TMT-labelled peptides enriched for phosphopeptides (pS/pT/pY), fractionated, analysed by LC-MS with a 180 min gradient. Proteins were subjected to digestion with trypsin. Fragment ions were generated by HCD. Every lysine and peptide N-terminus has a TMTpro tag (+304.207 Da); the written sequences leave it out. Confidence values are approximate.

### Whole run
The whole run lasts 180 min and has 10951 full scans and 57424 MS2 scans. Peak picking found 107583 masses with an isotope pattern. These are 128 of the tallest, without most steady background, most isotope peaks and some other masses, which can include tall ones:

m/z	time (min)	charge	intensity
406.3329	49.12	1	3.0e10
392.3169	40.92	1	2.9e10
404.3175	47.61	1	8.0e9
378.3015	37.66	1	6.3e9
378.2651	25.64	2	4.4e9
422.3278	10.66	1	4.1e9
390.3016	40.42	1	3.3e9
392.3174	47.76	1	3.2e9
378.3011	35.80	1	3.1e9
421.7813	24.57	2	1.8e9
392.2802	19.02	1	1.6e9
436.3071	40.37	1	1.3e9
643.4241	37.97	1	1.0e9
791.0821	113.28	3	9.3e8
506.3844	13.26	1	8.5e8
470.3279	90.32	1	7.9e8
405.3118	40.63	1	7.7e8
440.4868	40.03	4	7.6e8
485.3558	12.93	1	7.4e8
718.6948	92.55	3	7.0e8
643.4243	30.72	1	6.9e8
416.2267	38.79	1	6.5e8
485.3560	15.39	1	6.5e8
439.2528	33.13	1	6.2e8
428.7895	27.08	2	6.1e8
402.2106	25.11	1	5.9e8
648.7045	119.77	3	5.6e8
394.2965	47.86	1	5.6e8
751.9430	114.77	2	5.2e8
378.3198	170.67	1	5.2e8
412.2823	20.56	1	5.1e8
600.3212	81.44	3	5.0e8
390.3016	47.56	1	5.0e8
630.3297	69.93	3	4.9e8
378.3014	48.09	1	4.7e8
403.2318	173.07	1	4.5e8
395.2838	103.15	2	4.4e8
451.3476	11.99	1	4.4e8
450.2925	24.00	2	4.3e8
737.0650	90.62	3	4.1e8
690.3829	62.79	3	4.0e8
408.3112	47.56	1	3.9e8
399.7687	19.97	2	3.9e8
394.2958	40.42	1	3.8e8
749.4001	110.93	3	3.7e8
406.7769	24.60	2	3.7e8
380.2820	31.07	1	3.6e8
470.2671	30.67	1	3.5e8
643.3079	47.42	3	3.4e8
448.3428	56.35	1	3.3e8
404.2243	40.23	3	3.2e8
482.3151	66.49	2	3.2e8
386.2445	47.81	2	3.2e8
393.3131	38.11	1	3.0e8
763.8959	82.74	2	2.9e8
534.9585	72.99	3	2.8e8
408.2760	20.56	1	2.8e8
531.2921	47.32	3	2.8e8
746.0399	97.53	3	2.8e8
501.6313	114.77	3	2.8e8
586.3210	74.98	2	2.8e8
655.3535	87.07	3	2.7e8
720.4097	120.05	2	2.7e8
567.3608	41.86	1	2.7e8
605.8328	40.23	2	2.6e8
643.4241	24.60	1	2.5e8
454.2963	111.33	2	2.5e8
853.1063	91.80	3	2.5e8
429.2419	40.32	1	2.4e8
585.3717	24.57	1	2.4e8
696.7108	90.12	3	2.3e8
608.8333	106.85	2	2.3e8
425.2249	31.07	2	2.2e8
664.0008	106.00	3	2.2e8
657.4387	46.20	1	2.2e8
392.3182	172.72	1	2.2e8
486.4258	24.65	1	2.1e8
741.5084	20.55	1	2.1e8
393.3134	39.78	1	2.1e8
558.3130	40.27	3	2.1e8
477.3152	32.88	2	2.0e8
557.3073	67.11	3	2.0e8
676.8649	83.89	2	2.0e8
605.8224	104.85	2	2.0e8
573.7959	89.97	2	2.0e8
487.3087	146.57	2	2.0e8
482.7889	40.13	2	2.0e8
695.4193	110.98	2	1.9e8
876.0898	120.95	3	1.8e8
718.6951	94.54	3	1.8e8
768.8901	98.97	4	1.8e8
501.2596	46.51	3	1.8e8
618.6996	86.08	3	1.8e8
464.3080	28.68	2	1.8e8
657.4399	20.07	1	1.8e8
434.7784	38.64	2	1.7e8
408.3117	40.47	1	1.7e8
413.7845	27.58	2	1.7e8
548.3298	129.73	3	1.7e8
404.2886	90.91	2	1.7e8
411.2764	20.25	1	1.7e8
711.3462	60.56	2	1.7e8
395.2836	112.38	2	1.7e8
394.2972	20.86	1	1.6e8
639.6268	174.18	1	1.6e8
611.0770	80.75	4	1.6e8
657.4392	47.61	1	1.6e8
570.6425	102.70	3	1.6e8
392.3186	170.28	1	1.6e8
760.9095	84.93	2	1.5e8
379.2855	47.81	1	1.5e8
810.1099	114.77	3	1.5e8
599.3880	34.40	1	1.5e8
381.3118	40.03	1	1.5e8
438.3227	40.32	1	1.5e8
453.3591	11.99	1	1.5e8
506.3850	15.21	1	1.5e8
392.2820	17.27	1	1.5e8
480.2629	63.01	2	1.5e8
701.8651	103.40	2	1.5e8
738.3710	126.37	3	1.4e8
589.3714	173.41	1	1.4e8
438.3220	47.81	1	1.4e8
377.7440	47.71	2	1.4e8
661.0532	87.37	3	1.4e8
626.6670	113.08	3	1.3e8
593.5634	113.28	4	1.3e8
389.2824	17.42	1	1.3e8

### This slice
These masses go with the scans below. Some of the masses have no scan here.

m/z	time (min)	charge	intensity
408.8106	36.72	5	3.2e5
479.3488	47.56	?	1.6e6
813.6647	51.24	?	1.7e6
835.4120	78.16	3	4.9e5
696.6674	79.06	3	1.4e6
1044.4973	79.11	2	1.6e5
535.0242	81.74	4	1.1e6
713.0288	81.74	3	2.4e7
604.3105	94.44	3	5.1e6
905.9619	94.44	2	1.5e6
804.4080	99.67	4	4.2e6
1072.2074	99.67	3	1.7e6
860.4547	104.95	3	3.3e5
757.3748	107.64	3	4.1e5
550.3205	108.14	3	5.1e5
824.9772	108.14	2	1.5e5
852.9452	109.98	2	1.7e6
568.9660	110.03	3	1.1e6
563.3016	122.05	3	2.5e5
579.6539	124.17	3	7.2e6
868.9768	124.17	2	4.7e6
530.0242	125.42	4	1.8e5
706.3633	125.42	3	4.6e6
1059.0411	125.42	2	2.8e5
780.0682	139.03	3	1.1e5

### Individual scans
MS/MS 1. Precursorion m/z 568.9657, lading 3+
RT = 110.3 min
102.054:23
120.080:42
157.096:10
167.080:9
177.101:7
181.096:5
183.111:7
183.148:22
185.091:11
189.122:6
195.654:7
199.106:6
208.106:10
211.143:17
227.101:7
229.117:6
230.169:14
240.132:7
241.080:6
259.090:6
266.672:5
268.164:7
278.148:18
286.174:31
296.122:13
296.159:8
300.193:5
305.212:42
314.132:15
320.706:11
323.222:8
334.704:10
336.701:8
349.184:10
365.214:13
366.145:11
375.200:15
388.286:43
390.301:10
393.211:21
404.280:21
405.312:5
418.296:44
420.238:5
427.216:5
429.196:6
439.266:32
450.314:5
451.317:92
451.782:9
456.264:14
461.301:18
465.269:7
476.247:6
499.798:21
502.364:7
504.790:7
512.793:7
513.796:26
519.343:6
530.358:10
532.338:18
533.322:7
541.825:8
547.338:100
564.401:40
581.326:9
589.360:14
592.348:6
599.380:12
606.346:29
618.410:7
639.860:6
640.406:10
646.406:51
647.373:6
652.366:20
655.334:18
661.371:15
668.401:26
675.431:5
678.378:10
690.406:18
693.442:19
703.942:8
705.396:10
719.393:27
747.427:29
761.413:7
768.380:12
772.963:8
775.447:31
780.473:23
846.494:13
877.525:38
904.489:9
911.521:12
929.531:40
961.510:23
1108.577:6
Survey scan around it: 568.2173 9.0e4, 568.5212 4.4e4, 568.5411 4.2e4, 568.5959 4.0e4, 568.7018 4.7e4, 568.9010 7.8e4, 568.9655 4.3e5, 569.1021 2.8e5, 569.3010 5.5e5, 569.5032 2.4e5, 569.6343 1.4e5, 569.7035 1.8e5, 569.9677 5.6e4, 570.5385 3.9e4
Candidate: VQGTGVT(+79.97)PPPTPLG (very likely, 90%)
Fragment annotation: 189.12 y2, 268.16 y3-H2O, 286.17 y3, 305.21 whole tag, 404.28 b1, 532.34 b2, 581.33 y6, 589.36 b3, 678.38 y7, 690.41 b4, 747.43 b5, 761.41 y8-H3PO4, 846.49 b6, 929.53 b7-H3PO4

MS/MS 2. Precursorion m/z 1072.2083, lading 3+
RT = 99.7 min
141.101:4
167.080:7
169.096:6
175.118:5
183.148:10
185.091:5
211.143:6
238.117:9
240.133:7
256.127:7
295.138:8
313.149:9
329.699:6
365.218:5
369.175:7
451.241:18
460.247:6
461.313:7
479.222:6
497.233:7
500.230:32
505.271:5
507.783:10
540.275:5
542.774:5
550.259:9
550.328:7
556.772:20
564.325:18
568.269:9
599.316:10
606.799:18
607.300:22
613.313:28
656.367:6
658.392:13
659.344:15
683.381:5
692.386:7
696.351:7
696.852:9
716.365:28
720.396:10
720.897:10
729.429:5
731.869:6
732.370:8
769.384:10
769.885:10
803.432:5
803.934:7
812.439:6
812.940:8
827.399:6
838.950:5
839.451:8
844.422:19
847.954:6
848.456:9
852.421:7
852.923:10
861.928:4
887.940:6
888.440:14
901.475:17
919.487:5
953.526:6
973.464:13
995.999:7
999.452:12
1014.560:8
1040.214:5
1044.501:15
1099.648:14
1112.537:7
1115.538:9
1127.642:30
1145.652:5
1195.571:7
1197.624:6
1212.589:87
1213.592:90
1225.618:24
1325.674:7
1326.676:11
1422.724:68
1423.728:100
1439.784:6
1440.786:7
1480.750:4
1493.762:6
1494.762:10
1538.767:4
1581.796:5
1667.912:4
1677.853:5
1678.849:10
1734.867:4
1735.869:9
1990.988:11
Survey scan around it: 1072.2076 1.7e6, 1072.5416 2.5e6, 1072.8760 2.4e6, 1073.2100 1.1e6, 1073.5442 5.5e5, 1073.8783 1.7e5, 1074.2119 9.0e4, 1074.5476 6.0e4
Candidate: RQS(+79.97)AGDLLPSAGPSAPLPAAEQGPGGTTAR (very likely, 95%)
Fragment annotation: 141.10 internal AP-CO, 167.08 internal PS-H2O, 169.10 internal AP, 175.12 y1, 183.15 internal LP-CO, 185.09 internal PS, 211.14 internal LP, 238.12 internal PSA-H2O, 240.13 internal PAA, 256.13 internal PSA, 313.15 internal PSAG, 329.70 b3-H3PO4^2+, 365.22 b4-H3PO4^2+, 369.18 internal PAAE, 451.24 b6-H3PO4^2+, 461.31 b1, 497.23 internal PAAEQ, 500.23 b6^2+, 505.27 y5, 507.78 b7-H3PO4^2+, 556.77 b7^2+, 564.33 b8-H3PO4^2+, 606.80 y13^2+, 607.30 y13^2+ isotope, 613.31 b8^2+, 656.37 b10-H3PO4^2+, 658.39 b3-H3PO4, 659.34 y7, 696.35 b10-H2O^2+, 696.85 b10-H2O^2+ isotope, 716.37 y8, 720.40 b12-H3PO4^2+, 720.90 b12-H3PO4^2+ isotope, 729.43 b4-H3PO4, 731.87 b11-H2O^2+, 732.37 b11-H2O^2+ isotope, 769.38 b12^2+, 769.89 b12^2+ isotope, 812.44 b14-H3PO4^2+, 812.94 b14-H3PO4^2+ isotope, 827.40 b4, 844.42 y9, 847.95 b15-H3PO4^2+, 848.46 b15-H3PO4^2+ isotope, 852.42 b14-H2O^2+, 852.92 b14-H2O^2+ isotope, 887.94 b15-H2O^2+, 901.48 b6-H3PO4, 973.46 y10, 999.45 b6, 1014.56 b7-H3PO4, 1044.50 y11, 1112.54 b7, 1115.54 y12, 1127.64 b8-H3PO4, 1195.57 y13-NH3, 1197.62 a8, 1212.59 y13, 1213.59 y13 isotope, 1225.62 b8, 1325.67 y14, 1326.68 y14 isotope, 1422.72 y15, 1423.73 y15 isotope, 1439.78 b12-H3PO4, 1440.79 b12-H3PO4 isotope, 1480.75 b11, 1493.76 y16, 1677.85 y18, 1678.85 y18 isotope, 1734.87 y19, 1735.87 y19 isotope

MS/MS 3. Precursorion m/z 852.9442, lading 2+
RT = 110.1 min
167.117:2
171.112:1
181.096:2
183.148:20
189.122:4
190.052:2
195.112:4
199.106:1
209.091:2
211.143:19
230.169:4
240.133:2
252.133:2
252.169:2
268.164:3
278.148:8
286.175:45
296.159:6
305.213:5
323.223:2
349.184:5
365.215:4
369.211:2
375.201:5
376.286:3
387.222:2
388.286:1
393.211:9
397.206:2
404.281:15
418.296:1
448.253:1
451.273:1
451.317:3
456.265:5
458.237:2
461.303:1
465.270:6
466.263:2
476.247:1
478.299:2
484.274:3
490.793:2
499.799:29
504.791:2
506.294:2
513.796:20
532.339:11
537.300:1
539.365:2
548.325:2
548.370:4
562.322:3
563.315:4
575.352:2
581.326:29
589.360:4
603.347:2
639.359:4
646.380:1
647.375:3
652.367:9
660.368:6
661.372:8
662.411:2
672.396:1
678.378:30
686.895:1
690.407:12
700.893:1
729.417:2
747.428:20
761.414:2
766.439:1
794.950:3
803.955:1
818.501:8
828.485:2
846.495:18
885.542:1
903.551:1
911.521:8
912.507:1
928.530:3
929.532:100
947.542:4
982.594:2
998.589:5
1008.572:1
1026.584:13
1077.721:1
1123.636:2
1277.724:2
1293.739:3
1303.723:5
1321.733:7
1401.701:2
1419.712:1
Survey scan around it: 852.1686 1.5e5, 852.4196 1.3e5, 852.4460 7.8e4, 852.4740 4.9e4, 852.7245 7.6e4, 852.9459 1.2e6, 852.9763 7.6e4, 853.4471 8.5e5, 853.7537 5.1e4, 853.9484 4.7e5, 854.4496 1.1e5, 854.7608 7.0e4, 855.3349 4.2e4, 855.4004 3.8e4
The same neutral mass as scan 1, at another charge and at about the same time. Recurring here: that scan's b3, b4, b5, b6, y2, y3, y6 and y7.
Candidate: VQGTGVT(+79.97)PPPTPLG (near certain, 99%)
Fragment annotation: 167.12 internal PP-CO, 171.11 y2-H2O, 181.10 internal PT-H2O, 183.15 internal PL-CO, 189.12 y2, 195.11 internal PP, 199.11 internal PT, 211.14 internal PL, 268.16 y3-H2O, 278.15 internal PPT-H2O, 286.18 y3, 296.16 internal PPT, 305.21 whole tag, 369.21 y4-H2O, 376.29 a1, 387.22 y4, 393.21 internal PPPT, 404.28 b1, 466.26 y5-H2O, 484.27 y5, 506.29 internal PPTPL, 532.34 b2, 563.32 y6-H2O, 581.33 y6, 589.36 b3, 603.35 internal PPPTPL, 660.37 y7-H2O, 662.41 a4, 672.40 b4-H2O, 678.38 y7, 690.41 b4, 729.42 b5-H2O, 747.43 b5, 761.41 y8-H3PO4, 803.96 prec-H3PO4^2+, 818.50 a6, 828.49 b6-H2O, 846.50 b6, 929.53 b7-H3PO4, 1026.58 b8-H3PO4, 1123.64 b9-H3PO4, 1321.73 b11-H3PO4, 1401.70 b11-H2O, 1419.71 b11

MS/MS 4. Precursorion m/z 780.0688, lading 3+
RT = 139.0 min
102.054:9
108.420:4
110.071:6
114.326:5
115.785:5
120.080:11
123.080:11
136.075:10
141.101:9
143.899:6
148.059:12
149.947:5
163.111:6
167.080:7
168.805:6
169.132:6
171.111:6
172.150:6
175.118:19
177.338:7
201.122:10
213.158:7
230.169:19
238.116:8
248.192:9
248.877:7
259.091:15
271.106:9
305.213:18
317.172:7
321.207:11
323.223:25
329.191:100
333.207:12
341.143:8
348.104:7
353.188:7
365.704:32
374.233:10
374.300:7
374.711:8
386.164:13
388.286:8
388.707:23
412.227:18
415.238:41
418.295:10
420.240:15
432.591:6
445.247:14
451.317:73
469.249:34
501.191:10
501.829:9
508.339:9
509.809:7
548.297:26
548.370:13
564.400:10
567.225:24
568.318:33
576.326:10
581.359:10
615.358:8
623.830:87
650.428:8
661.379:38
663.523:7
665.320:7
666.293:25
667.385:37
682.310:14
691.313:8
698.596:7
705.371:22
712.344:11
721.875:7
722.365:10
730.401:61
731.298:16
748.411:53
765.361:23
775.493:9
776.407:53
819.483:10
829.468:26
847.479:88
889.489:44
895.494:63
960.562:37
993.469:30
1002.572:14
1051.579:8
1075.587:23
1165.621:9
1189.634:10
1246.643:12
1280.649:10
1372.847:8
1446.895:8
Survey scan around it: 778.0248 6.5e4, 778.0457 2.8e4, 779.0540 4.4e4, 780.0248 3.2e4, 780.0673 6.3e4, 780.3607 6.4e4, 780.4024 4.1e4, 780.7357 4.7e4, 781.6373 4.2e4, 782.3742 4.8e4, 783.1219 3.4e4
Candidate: DQLSVLDNGVDIVVGT(+79.97)PGR (near certain, 99%)
Fragment annotation: 175.12 y1, 201.12 internal LS, 213.16 internal VL, 305.21 whole tag, 329.19 y3, 386.16 internal DNGV, 412.23 y4-H3PO4, 420.24 b1, 469.25 y5-H3PO4, 548.30 b2, 567.23 y5, 568.32 y6-H3PO4, 661.38 b3, 666.29 y6, 667.39 y7-H3PO4, 730.40 b4-H2O, 748.41 b4, 765.36 y7, 819.48 a5, 829.47 b5-H2O, 847.48 b5, 895.49 y9-H3PO4, 960.56 b6, 993.47 y9, 1051.58 y11-H3PO4, 1075.59 b7, 1165.62 y12-H3PO4, 1189.63 b8, 1246.64 b9, 1280.65 y13-H3PO4

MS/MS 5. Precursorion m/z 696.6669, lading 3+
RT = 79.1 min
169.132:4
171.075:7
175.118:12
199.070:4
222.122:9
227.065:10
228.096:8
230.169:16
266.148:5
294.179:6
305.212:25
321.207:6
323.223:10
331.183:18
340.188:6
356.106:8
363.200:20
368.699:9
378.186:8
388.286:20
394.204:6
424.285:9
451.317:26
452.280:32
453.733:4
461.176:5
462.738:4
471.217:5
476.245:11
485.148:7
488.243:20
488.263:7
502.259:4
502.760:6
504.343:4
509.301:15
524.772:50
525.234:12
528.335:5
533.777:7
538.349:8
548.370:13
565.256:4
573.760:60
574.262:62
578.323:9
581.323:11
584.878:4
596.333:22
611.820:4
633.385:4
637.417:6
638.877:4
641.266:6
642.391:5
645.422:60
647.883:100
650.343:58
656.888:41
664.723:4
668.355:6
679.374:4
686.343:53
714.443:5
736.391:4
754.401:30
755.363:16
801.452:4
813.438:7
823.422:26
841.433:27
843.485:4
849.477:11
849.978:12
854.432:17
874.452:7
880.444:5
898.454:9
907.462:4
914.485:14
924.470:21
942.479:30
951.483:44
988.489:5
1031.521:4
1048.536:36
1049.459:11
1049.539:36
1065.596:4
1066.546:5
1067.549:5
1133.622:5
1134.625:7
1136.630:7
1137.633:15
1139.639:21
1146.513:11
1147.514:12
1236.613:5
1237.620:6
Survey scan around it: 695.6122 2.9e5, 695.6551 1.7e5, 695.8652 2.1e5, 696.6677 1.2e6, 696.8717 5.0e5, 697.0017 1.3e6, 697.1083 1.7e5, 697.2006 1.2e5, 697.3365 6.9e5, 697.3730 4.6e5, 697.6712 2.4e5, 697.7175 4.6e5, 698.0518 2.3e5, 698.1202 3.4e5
Candidate: FGSTGSTPPVS(+79.97)PTPSER (near certain, 98%)
Fragment annotation: 175.12 y1, 294.18 internal PPV, 305.21 whole tag, 378.19 y7-H3PO4^2+, 424.29 a1, 452.28 b1, 461.18 internal PPVS(+79.97), 471.22 y4-NH3, 476.25 y9-H3PO4^2+, 488.24 y4, 509.30 b2, 524.77 y10-H3PO4^2+, 525.23 y9^2+, 573.76 y10^2+, 574.26 y10^2+ isotope, 578.32 b3-H2O, 596.33 b3, 679.37 b4-H2O, 686.34 y6, 736.39 b5-H2O, 754.40 b5, 755.36 y7-H3PO4, 813.44 a6, 823.42 b6-H2O, 841.43 b6, 854.43 y8-H3PO4, 914.49 a7, 924.47 b7-H2O, 942.48 b7, 951.48 y9-H3PO4, 1048.54 y10-H3PO4, 1049.46 y9, 1049.54 y10-H3PO4 isotope, 1146.51 y10, 1147.51 y10 isotope, 1236.61 y12-H3PO4, 1237.62 y12-H3PO4 isotope

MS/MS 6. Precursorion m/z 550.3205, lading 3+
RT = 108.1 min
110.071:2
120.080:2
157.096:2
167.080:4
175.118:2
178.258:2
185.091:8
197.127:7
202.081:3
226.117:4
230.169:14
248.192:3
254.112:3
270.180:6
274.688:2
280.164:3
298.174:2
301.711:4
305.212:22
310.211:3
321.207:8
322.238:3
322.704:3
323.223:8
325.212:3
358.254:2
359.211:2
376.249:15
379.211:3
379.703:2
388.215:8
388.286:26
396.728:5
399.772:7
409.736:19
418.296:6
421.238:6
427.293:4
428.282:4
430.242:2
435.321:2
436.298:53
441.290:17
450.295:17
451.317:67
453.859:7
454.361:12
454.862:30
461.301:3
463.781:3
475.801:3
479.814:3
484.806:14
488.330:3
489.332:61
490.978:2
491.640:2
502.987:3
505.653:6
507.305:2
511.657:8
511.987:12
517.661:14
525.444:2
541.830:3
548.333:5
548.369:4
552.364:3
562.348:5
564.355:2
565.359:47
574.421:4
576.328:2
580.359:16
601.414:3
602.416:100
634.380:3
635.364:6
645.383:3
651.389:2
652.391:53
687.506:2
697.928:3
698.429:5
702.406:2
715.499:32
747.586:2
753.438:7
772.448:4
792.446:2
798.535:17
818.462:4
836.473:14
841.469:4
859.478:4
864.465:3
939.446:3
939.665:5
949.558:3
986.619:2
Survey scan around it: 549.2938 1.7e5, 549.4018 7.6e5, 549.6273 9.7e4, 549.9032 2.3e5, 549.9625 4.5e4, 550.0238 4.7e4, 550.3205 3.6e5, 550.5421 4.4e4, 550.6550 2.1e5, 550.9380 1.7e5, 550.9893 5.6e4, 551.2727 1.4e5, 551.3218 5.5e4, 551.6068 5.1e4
Candidate: ALLLT(+79.97)TSNK (near certain, 99%)
Fragment annotation: 202.08 internal SN, 305.21 whole tag, 376.25 b1, 451.32 y1, 489.33 b2, 517.66 prec-H3PO4^3+, 548.33 y2-NH3, 565.36 y2, 574.42 a3, 602.42 b3, 634.38 y3-H2O, 635.36 y3-NH3, 652.39 y3, 687.51 a4, 715.50 b4, 753.44 y4, 798.54 b5-H3PO4, 836.47 y5-H3PO4, 949.56 y6-H3PO4, 986.62 b7-H3PO4

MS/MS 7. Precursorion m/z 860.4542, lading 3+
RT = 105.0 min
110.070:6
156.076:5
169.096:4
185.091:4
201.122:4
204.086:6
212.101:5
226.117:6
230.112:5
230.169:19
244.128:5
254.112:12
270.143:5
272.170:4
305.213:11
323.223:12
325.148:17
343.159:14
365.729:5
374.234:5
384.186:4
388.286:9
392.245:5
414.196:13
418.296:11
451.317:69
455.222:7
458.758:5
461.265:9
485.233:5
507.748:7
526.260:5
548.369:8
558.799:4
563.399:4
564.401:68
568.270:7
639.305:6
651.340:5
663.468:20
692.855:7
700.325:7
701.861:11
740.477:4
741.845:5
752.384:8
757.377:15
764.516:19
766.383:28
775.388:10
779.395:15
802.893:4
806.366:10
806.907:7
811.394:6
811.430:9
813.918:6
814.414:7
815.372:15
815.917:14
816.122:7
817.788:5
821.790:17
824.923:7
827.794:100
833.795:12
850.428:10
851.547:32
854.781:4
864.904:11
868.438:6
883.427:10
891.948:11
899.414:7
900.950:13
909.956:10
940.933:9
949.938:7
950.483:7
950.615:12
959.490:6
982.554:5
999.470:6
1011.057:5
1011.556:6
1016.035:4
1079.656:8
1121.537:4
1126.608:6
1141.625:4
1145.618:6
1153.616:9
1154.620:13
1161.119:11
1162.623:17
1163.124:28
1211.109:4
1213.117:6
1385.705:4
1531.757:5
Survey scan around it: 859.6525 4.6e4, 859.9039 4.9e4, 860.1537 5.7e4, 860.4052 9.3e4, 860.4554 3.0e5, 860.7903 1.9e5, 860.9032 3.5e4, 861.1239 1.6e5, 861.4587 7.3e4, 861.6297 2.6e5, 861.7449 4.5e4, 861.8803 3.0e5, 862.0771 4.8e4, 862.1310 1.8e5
Candidate: SS(+79.97)LRGEAENATEVSTVLK (very likely, 85%); S(+79.97)SLRGEAENATEVSTVLK (long shot, 15%)
Too few site-determining ions to place the modification firmly.
Fragment annotation (best match): 201.12 internal TV, 305.21 whole tag, 365.73 b4-H3PO4^2+, 392.25 b1, 451.32 y1, 458.76 b6-H3PO4^2+, 461.27 b2-H3PO4, 507.75 b6^2+, 558.80 b8-H3PO4^2+, 564.40 y2, 651.34 b10-H3PO4^2+, 663.47 y3, 700.33 b10^2+, 701.86 b11-H3PO4^2+, 741.85 b11-H2O^2+, 764.52 y4, 766.38 b12-H3PO4^2+, 806.37 b12-H2O^2+, 811.39 b4-NH3, 815.37 b12^2+, 815.92 b13-H3PO4^2+, 827.79 prec-H3PO4^3+, 851.55 y5, 854.78 prec-NH3^3+, 864.90 b13^2+, 899.41 b14-H2O^2+, 909.96 b15-H3PO4^2+, 949.94 b15-H2O^2+, 950.62 y6, 959.49 b16-H3PO4^2+, 999.47 b16-H2O^2+, 1011.06 y16^2+, 1011.56 y16^2+ isotope, 1016.04 b17-H3PO4^2+, 1079.66 y7, 1531.76 b12-H3PO4

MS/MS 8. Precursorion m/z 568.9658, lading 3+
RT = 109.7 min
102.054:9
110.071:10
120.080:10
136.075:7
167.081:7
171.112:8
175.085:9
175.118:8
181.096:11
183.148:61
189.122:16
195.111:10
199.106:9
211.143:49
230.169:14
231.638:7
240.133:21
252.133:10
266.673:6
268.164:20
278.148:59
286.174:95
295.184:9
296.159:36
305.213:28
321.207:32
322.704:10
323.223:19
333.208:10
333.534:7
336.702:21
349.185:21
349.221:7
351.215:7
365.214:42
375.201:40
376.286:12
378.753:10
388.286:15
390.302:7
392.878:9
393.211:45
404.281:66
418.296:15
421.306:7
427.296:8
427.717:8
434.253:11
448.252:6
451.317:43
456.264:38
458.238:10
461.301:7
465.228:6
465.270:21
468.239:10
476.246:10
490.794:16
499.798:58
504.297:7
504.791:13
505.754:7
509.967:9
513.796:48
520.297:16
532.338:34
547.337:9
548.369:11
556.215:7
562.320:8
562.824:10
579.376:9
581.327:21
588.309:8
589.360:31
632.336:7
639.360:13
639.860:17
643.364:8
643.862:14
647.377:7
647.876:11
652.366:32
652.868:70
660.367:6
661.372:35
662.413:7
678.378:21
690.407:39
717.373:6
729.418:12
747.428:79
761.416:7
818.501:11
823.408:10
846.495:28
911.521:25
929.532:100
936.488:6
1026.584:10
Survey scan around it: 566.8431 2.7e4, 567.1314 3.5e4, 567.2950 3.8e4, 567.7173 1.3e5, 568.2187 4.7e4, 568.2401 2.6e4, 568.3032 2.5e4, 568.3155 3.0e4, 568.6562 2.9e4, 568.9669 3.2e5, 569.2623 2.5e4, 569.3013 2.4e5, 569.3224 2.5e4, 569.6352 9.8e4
The same precursor as scan 1. Recurring here: that scan's b3, b4, b5, b6, y2, y3, y6 and y7.
Candidate: VQGTGVT(+79.97)PPPTPLG (near certain, 99%)
Fragment annotation: 171.11 y2-H2O, 189.12 y2, 268.16 y3-H2O, 278.15 internal PPT-H2O, 286.17 y3, 296.16 internal PPT, 305.21 whole tag, 376.29 a1, 393.21 internal PPPT, 404.28 b1, 532.34 b2, 581.33 y6, 589.36 b3, 660.37 y7-H2O, 662.41 a4, 678.38 y7, 690.41 b4, 729.42 b5-H2O, 747.43 b5, 761.42 y8-H3PO4, 818.50 a6, 846.50 b6, 929.53 b7-H3PO4, 1026.58 b8-H3PO4

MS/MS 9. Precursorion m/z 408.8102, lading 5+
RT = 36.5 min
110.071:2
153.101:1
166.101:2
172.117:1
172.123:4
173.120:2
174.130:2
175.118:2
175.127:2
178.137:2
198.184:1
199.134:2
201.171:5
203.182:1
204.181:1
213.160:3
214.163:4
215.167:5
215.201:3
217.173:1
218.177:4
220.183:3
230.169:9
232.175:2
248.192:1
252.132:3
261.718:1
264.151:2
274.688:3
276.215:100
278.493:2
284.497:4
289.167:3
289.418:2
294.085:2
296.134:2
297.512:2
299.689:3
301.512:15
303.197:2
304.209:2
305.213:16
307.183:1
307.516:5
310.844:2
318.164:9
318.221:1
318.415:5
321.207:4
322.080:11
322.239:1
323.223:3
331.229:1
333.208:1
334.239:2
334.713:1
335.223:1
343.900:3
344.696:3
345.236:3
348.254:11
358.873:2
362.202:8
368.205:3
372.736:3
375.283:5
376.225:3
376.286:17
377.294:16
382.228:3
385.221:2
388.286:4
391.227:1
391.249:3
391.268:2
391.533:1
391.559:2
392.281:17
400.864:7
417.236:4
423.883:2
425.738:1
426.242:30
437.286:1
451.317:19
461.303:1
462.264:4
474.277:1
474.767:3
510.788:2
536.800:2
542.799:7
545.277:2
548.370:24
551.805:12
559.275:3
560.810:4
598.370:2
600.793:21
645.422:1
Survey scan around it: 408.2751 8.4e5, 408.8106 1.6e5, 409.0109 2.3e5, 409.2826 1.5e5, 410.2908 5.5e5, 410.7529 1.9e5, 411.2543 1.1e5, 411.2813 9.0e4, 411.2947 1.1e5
Candidate: HRPSS(+79.97)PAT(+79.97)PPPK (very likely, 85%); HRPS(+79.97)SPAT(+79.97)PPPK (long shot, 15%)
Too few site-determining ions to place the modification firmly.
Fragment annotation (best match): 110.07 immonium H, 274.69 y2^2+, 299.69 b2^2+, 305.21 whole tag, 426.24 b5-H3PO4^2+, 451.32 y1, 474.77 b6-H3PO4^2+, 548.37 y2, 559.28 b7^2+, 598.37 b2, 600.79 b8-H3PO4^2+, 645.42 y3

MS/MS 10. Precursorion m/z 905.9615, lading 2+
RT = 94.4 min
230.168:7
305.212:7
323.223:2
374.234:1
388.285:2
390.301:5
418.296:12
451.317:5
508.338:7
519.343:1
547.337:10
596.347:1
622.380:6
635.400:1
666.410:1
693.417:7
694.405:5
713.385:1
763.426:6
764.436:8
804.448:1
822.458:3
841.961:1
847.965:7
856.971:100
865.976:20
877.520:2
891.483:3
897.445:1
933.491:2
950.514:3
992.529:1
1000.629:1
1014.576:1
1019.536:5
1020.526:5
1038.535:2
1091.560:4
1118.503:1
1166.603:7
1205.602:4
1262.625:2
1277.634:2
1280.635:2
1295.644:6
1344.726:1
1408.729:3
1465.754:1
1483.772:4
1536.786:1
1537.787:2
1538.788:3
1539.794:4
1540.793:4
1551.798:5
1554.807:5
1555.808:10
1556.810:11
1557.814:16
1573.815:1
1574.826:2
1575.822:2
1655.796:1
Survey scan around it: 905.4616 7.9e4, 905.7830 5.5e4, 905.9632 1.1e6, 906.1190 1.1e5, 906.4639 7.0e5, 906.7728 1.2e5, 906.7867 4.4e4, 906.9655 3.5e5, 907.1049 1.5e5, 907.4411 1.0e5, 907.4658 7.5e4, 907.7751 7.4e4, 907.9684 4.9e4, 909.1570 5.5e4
Candidate: LEFS(+79.97)QEANGK (near certain, 99%)
Fragment annotation: 305.21 whole tag, 390.30 a1, 418.30 b1, 451.32 y1, 508.34 y2, 519.34 a2, 547.34 b2, 622.38 y3, 666.41 a3, 693.42 y4, 694.41 b3, 763.43 b4-H3PO4, 804.45 y5-H2O, 822.46 y5, 856.97 prec-H3PO4^2+, 891.48 b5-H3PO4, 897.45 prec-NH3^2+, 933.49 y6-NH3, 950.51 y6, 1019.54 y7-H3PO4, 1020.53 b6-H3PO4, 1091.56 b7-H3PO4, 1118.50 b6, 1166.60 y8-H3PO4, 1205.60 b8-H3PO4, 1262.63 b9-H3PO4, 1295.64 y9-H3PO4

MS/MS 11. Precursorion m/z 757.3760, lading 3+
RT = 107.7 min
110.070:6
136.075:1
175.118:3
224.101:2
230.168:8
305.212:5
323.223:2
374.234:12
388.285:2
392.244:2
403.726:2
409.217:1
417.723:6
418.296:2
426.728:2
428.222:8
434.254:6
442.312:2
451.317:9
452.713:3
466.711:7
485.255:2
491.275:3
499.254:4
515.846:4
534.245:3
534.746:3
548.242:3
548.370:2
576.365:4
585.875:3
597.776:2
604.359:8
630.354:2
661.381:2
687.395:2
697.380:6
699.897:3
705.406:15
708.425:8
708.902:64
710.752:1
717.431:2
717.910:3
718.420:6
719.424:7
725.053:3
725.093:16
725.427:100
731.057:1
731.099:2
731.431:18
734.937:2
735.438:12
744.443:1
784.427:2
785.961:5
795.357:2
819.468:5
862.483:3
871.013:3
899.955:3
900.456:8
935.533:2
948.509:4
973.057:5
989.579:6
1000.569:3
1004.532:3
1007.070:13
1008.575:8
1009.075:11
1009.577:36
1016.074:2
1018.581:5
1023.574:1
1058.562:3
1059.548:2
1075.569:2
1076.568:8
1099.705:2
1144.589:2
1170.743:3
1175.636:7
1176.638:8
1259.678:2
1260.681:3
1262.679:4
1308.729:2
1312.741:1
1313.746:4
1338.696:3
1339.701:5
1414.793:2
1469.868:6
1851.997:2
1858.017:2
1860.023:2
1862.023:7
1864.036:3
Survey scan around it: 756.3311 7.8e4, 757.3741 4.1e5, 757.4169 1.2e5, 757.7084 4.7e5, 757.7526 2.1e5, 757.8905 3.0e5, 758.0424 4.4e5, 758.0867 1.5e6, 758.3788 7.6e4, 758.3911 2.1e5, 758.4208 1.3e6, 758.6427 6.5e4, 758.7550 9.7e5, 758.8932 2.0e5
Candidate: S(+79.97)PPEHYVQETPLVFSR (very likely, 85%)
Fragment annotation: 110.07 immonium H, 136.08 immonium Y, 175.12 y1, 305.21 whole tag, 409.22 y3, 417.72 b5-H3PO4^2+, 466.71 b5^2+, 499.25 b6-H3PO4^2+, 548.24 b6^2+, 597.78 b7^2+, 697.38 b4-H3PO4, 718.42 y6, 795.36 b4, 819.47 y7, 899.96 y15^2+, 948.51 y8, 1058.56 y9-H2O, 1059.55 y9-NH3, 1076.57 y9, 1175.64 y10, 1176.64 y10 isotope, 1338.70 y11

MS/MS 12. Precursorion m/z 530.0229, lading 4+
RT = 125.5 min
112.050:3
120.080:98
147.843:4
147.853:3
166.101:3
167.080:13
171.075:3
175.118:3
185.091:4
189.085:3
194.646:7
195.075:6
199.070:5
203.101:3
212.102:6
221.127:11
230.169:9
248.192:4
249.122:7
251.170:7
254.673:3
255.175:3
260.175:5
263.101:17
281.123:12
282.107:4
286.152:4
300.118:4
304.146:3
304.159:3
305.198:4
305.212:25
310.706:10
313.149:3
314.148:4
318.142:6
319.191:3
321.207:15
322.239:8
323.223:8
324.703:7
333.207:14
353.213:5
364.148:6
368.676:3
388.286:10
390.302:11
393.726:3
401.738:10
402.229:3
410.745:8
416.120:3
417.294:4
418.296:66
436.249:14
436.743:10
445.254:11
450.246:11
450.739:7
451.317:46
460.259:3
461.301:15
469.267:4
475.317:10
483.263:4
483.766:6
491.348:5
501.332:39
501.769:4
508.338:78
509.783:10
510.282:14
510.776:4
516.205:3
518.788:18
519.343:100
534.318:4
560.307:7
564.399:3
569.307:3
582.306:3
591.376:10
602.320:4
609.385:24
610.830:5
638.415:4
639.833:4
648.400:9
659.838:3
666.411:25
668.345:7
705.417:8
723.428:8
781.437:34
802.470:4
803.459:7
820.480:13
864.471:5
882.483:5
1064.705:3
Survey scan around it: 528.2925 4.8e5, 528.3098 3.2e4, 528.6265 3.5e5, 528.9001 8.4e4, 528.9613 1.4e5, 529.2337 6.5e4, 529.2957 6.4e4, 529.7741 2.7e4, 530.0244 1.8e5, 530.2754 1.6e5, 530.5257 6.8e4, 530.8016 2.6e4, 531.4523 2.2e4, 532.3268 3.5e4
Candidate: LTFDTTFS(+79.97)PNTGK (near certain, 98%)
Fragment annotation: 120.08 immonium F, 185.09 internal TT-H2O, 203.10 internal TT, 212.10 internal PN, 221.13 internal TF-CO, 249.12 internal TF, 254.67 y2^2+, 263.10 internal FD, 305.20 y3^2+, 305.21 whole tag, 313.15 internal PNT, 353.21 y4-H2O^2+, 364.15 internal TFD, 390.30 a1, 401.74 y5-H2O^2+, 402.23 y5-NH3^2+, 410.75 y5^2+, 416.12 internal TFS(+79.97), 418.30 b1, 445.25 y6-H3PO4^2+, 451.32 y1, 491.35 a2, 501.33 b2-H2O, 508.34 y2, 518.79 y7-H3PO4^2+, 519.34 b2, 569.31 y8-H3PO4^2+, 591.38 y3-H2O, 609.39 y3, 638.42 a3, 648.40 b3-H2O, 666.41 b3, 705.42 y4-H2O, 723.43 y4, 781.44 b4, 802.47 y5-H2O, 803.46 y5-NH3, 820.48 y5, 864.47 b5-H2O, 882.48 b5

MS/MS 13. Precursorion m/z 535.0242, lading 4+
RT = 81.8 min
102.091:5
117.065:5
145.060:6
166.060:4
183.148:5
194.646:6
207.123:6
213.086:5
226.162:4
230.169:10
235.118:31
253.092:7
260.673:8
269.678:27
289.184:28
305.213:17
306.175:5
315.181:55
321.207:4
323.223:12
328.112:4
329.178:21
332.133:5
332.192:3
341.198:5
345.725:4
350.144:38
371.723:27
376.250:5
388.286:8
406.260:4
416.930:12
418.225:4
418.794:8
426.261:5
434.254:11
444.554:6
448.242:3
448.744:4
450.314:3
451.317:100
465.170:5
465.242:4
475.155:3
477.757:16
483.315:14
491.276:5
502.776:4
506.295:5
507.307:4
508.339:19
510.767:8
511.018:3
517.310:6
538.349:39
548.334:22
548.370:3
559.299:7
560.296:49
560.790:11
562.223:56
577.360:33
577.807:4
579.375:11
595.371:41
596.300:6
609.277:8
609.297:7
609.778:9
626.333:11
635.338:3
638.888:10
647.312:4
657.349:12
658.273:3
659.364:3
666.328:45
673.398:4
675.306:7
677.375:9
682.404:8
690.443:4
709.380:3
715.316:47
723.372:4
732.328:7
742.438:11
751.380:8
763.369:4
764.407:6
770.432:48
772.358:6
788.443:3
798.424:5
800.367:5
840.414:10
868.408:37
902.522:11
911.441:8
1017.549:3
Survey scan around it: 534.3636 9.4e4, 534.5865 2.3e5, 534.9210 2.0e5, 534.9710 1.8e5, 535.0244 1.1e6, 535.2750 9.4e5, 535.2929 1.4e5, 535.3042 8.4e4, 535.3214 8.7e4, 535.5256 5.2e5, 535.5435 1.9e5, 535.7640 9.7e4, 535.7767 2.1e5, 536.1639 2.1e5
Candidate: EGS(+79.97)PIPHDPDLGSK (near certain, 99%)
Fragment annotation: 117.07 internal GS-CO, 145.06 internal GS, 207.12 internal PH-CO, 213.09 internal DP, 226.16 y1^2+, 235.12 internal PH, 253.09 internal HD, 260.67 y2-H2O^2+, 269.68 y2^2+, 289.18 y3-H2O^2+, 305.21 whole tag, 328.11 internal DPD, 345.73 y4-H2O^2+, 350.14 internal PHD, 406.26 a1, 434.25 b1, 451.32 y1, 465.17 internal HDPD, 491.28 b2, 502.78 b7-H3PO4^2+, 538.35 y2, 560.30 b3-H3PO4, 562.22 internal PHDPD, 577.36 y3-H2O, 577.81 y8-H2O^2+, 595.37 y3, 609.28 b8^2+, 609.78 b8^2+ isotope, 626.33 y9-H2O^2+, 635.34 y9^2+, 657.35 b4-H3PO4, 658.27 b3, 666.33 b10-H3PO4^2+, 675.31 internal PHDPDL, 690.44 y4-H2O, 715.32 b10^2+, 751.38 b12-H3PO4^2+, 770.43 b5-H3PO4, 800.37 b12^2+, 840.41 a5, 868.41 b5, 902.52 y6-H2O, 1017.55 y7-H2O

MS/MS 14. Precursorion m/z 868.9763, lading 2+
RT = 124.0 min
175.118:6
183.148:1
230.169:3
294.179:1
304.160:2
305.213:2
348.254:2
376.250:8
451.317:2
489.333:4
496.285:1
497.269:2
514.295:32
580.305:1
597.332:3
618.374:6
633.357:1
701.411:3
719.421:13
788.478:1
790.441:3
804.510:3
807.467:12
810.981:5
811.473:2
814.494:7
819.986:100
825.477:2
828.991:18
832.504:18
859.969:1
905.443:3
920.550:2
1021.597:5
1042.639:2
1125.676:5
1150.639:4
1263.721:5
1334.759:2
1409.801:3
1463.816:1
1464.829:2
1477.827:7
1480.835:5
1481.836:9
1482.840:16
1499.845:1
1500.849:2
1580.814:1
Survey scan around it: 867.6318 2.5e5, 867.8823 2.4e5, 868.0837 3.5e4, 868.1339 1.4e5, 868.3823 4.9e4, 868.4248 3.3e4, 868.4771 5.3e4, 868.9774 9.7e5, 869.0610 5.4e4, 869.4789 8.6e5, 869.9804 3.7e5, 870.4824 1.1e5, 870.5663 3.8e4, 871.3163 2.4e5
Candidate: ALETIPIT(+79.97)PIER (near certain, 99%)
Fragment annotation: 175.12 y1, 304.16 y2, 305.21 whole tag, 348.25 a1, 376.25 b1, 489.33 b2, 496.29 y4-H2O, 497.27 y4-NH3, 514.30 y4, 597.33 y5-H3PO4, 618.37 b3, 701.41 b4-H2O, 719.42 b4, 804.51 a5, 807.47 y7-H3PO4, 814.49 b5-H2O, 819.99 prec-H3PO4^2+, 832.50 b5, 859.97 prec-H2O^2+, 905.44 y7, 920.55 y8-H3PO4, 1021.60 y9-H3PO4, 1042.64 b7, 1125.68 b8-H3PO4, 1150.64 y10-H3PO4, 1263.72 y11-H3PO4

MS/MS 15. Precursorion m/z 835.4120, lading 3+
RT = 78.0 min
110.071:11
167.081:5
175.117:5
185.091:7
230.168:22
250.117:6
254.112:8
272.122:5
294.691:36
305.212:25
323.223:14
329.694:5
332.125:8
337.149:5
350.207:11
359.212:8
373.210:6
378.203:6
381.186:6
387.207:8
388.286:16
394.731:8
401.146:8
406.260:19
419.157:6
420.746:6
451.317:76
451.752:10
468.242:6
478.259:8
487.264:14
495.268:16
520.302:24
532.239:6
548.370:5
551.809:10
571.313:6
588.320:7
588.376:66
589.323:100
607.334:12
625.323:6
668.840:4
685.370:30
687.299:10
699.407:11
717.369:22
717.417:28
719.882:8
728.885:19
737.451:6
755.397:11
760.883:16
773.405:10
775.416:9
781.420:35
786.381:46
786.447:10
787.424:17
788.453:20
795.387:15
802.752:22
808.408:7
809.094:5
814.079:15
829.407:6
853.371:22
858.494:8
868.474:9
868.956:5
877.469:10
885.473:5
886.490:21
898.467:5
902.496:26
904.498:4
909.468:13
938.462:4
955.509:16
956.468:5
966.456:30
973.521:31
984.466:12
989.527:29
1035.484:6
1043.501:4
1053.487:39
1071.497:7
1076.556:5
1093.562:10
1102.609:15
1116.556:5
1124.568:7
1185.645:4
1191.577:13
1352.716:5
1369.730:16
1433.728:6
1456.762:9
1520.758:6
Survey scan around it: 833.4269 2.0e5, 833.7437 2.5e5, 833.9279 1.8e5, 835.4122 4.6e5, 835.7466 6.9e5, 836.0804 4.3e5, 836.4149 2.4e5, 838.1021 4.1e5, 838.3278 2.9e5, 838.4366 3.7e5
Candidate: TNS(+79.97)PSISPSM(+15.99)LSNAEHK (near certain, 99%)
Fragment annotation: 110.07 immonium H, 167.08 internal PS-H2O, 185.09 internal PS, 254.11 internal SPS-H2O, 272.12 internal SPS, 294.69 y2^2+, 305.21 whole tag, 332.13 internal PSM(+15.99), 350.21 y3-H2O^2+, 359.21 y3^2+, 394.73 y4^2+, 406.26 b1, 419.16 internal SPSM(+15.99), 451.32 y1, 451.75 y5^2+, 495.27 y6^2+, 520.30 b2, 532.24 internal PSM(+15.99)LS, 551.81 y7^2+, 588.38 y2, 589.32 b3-H3PO4, 625.32 y8^2+, 668.84 y9^2+, 685.37 y10-CH4SO^2+, 687.30 b3, 699.41 y3-H2O, 717.37 y10^2+, 717.42 y3, 728.89 y11-CH4SO^2+, 760.88 y11^2+, 773.41 b5-H3PO4, 788.45 y4, 802.75 prec-H3PO4^3+, 814.08 prec-CH4SO^3+, 829.41 prec-H2O^3+, 853.37 b5-H2O, 877.47 y14-CH4SO^2+, 885.47 y5-NH3, 886.49 b6-H3PO4, 902.50 y5, 909.47 y14^2+, 956.47 a6, 966.46 b6-H2O, 973.52 b7-H3PO4, 984.47 b6, 989.53 y6, 1043.50 a7, 1053.49 b7-H2O, 1071.50 b7, 1102.61 y7, 1185.65 y8-CH4SO, 1369.73 y10-CH4SO, 1433.73 y10, 1456.76 y11-CH4SO, 1520.76 y11

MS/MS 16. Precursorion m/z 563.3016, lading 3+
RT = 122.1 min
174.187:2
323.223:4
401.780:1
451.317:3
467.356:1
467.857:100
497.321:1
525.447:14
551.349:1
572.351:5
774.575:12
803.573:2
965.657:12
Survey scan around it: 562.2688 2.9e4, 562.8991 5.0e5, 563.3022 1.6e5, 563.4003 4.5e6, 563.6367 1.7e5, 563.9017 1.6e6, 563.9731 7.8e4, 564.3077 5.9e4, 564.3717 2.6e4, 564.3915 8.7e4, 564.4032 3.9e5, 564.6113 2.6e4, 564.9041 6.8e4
Candidate: FVFGSES(+79.97)VK (long shot, 25%); FVFGS(+79.97)ESVK (long shot, 15%)
Too few site-determining ions to place the modification firmly.
Fragment annotation (best match): 451.32 y1, 551.35 b2

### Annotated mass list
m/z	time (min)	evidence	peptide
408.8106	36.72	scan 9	HRPSS(+79.97)PAT(+79.97)PPPK (site uncertain)
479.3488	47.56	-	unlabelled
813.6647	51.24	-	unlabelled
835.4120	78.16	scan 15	TNS(+79.97)PSISPSM(+15.99)LSNAEHK
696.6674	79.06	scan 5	FGSTGSTPPVS(+79.97)PTPSER
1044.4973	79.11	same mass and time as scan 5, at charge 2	FGSTGSTPPVS(+79.97)PTPSER
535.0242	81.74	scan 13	EGS(+79.97)PIPHDPDLGSK
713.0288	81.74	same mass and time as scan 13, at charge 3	EGS(+79.97)PIPHDPDLGSK
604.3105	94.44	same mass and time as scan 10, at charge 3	LEFS(+79.97)QEANGK
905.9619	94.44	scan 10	LEFS(+79.97)QEANGK
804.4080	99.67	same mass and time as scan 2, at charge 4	RQS(+79.97)AGDLLPSAGPSAPLPAAEQGPGGTTAR
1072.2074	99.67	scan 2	RQS(+79.97)AGDLLPSAGPSAPLPAAEQGPGGTTAR
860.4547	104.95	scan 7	SS(+79.97)LRGEAENATEVSTVLK (site uncertain)
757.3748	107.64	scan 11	S(+79.97)PPEHYVQETPLVFSR
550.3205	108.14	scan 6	ALLLT(+79.97)TSNK
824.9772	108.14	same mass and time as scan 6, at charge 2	ALLLT(+79.97)TSNK
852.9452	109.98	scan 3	VQGTGVT(+79.97)PPPTPLG
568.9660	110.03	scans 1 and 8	VQGTGVT(+79.97)PPPTPLG
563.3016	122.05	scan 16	FVFGSES(+79.97)VK (only a guess)
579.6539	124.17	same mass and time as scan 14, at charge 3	ALETIPIT(+79.97)PIER
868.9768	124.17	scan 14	ALETIPIT(+79.97)PIER
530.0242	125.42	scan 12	LTFDTTFS(+79.97)PNTGK
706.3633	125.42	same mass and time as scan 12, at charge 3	LTFDTTFS(+79.97)PNTGK
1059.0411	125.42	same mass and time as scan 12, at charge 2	LTFDTTFS(+79.97)PNTGK
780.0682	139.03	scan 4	DQLSVLDNGVDIVVGT(+79.97)PGR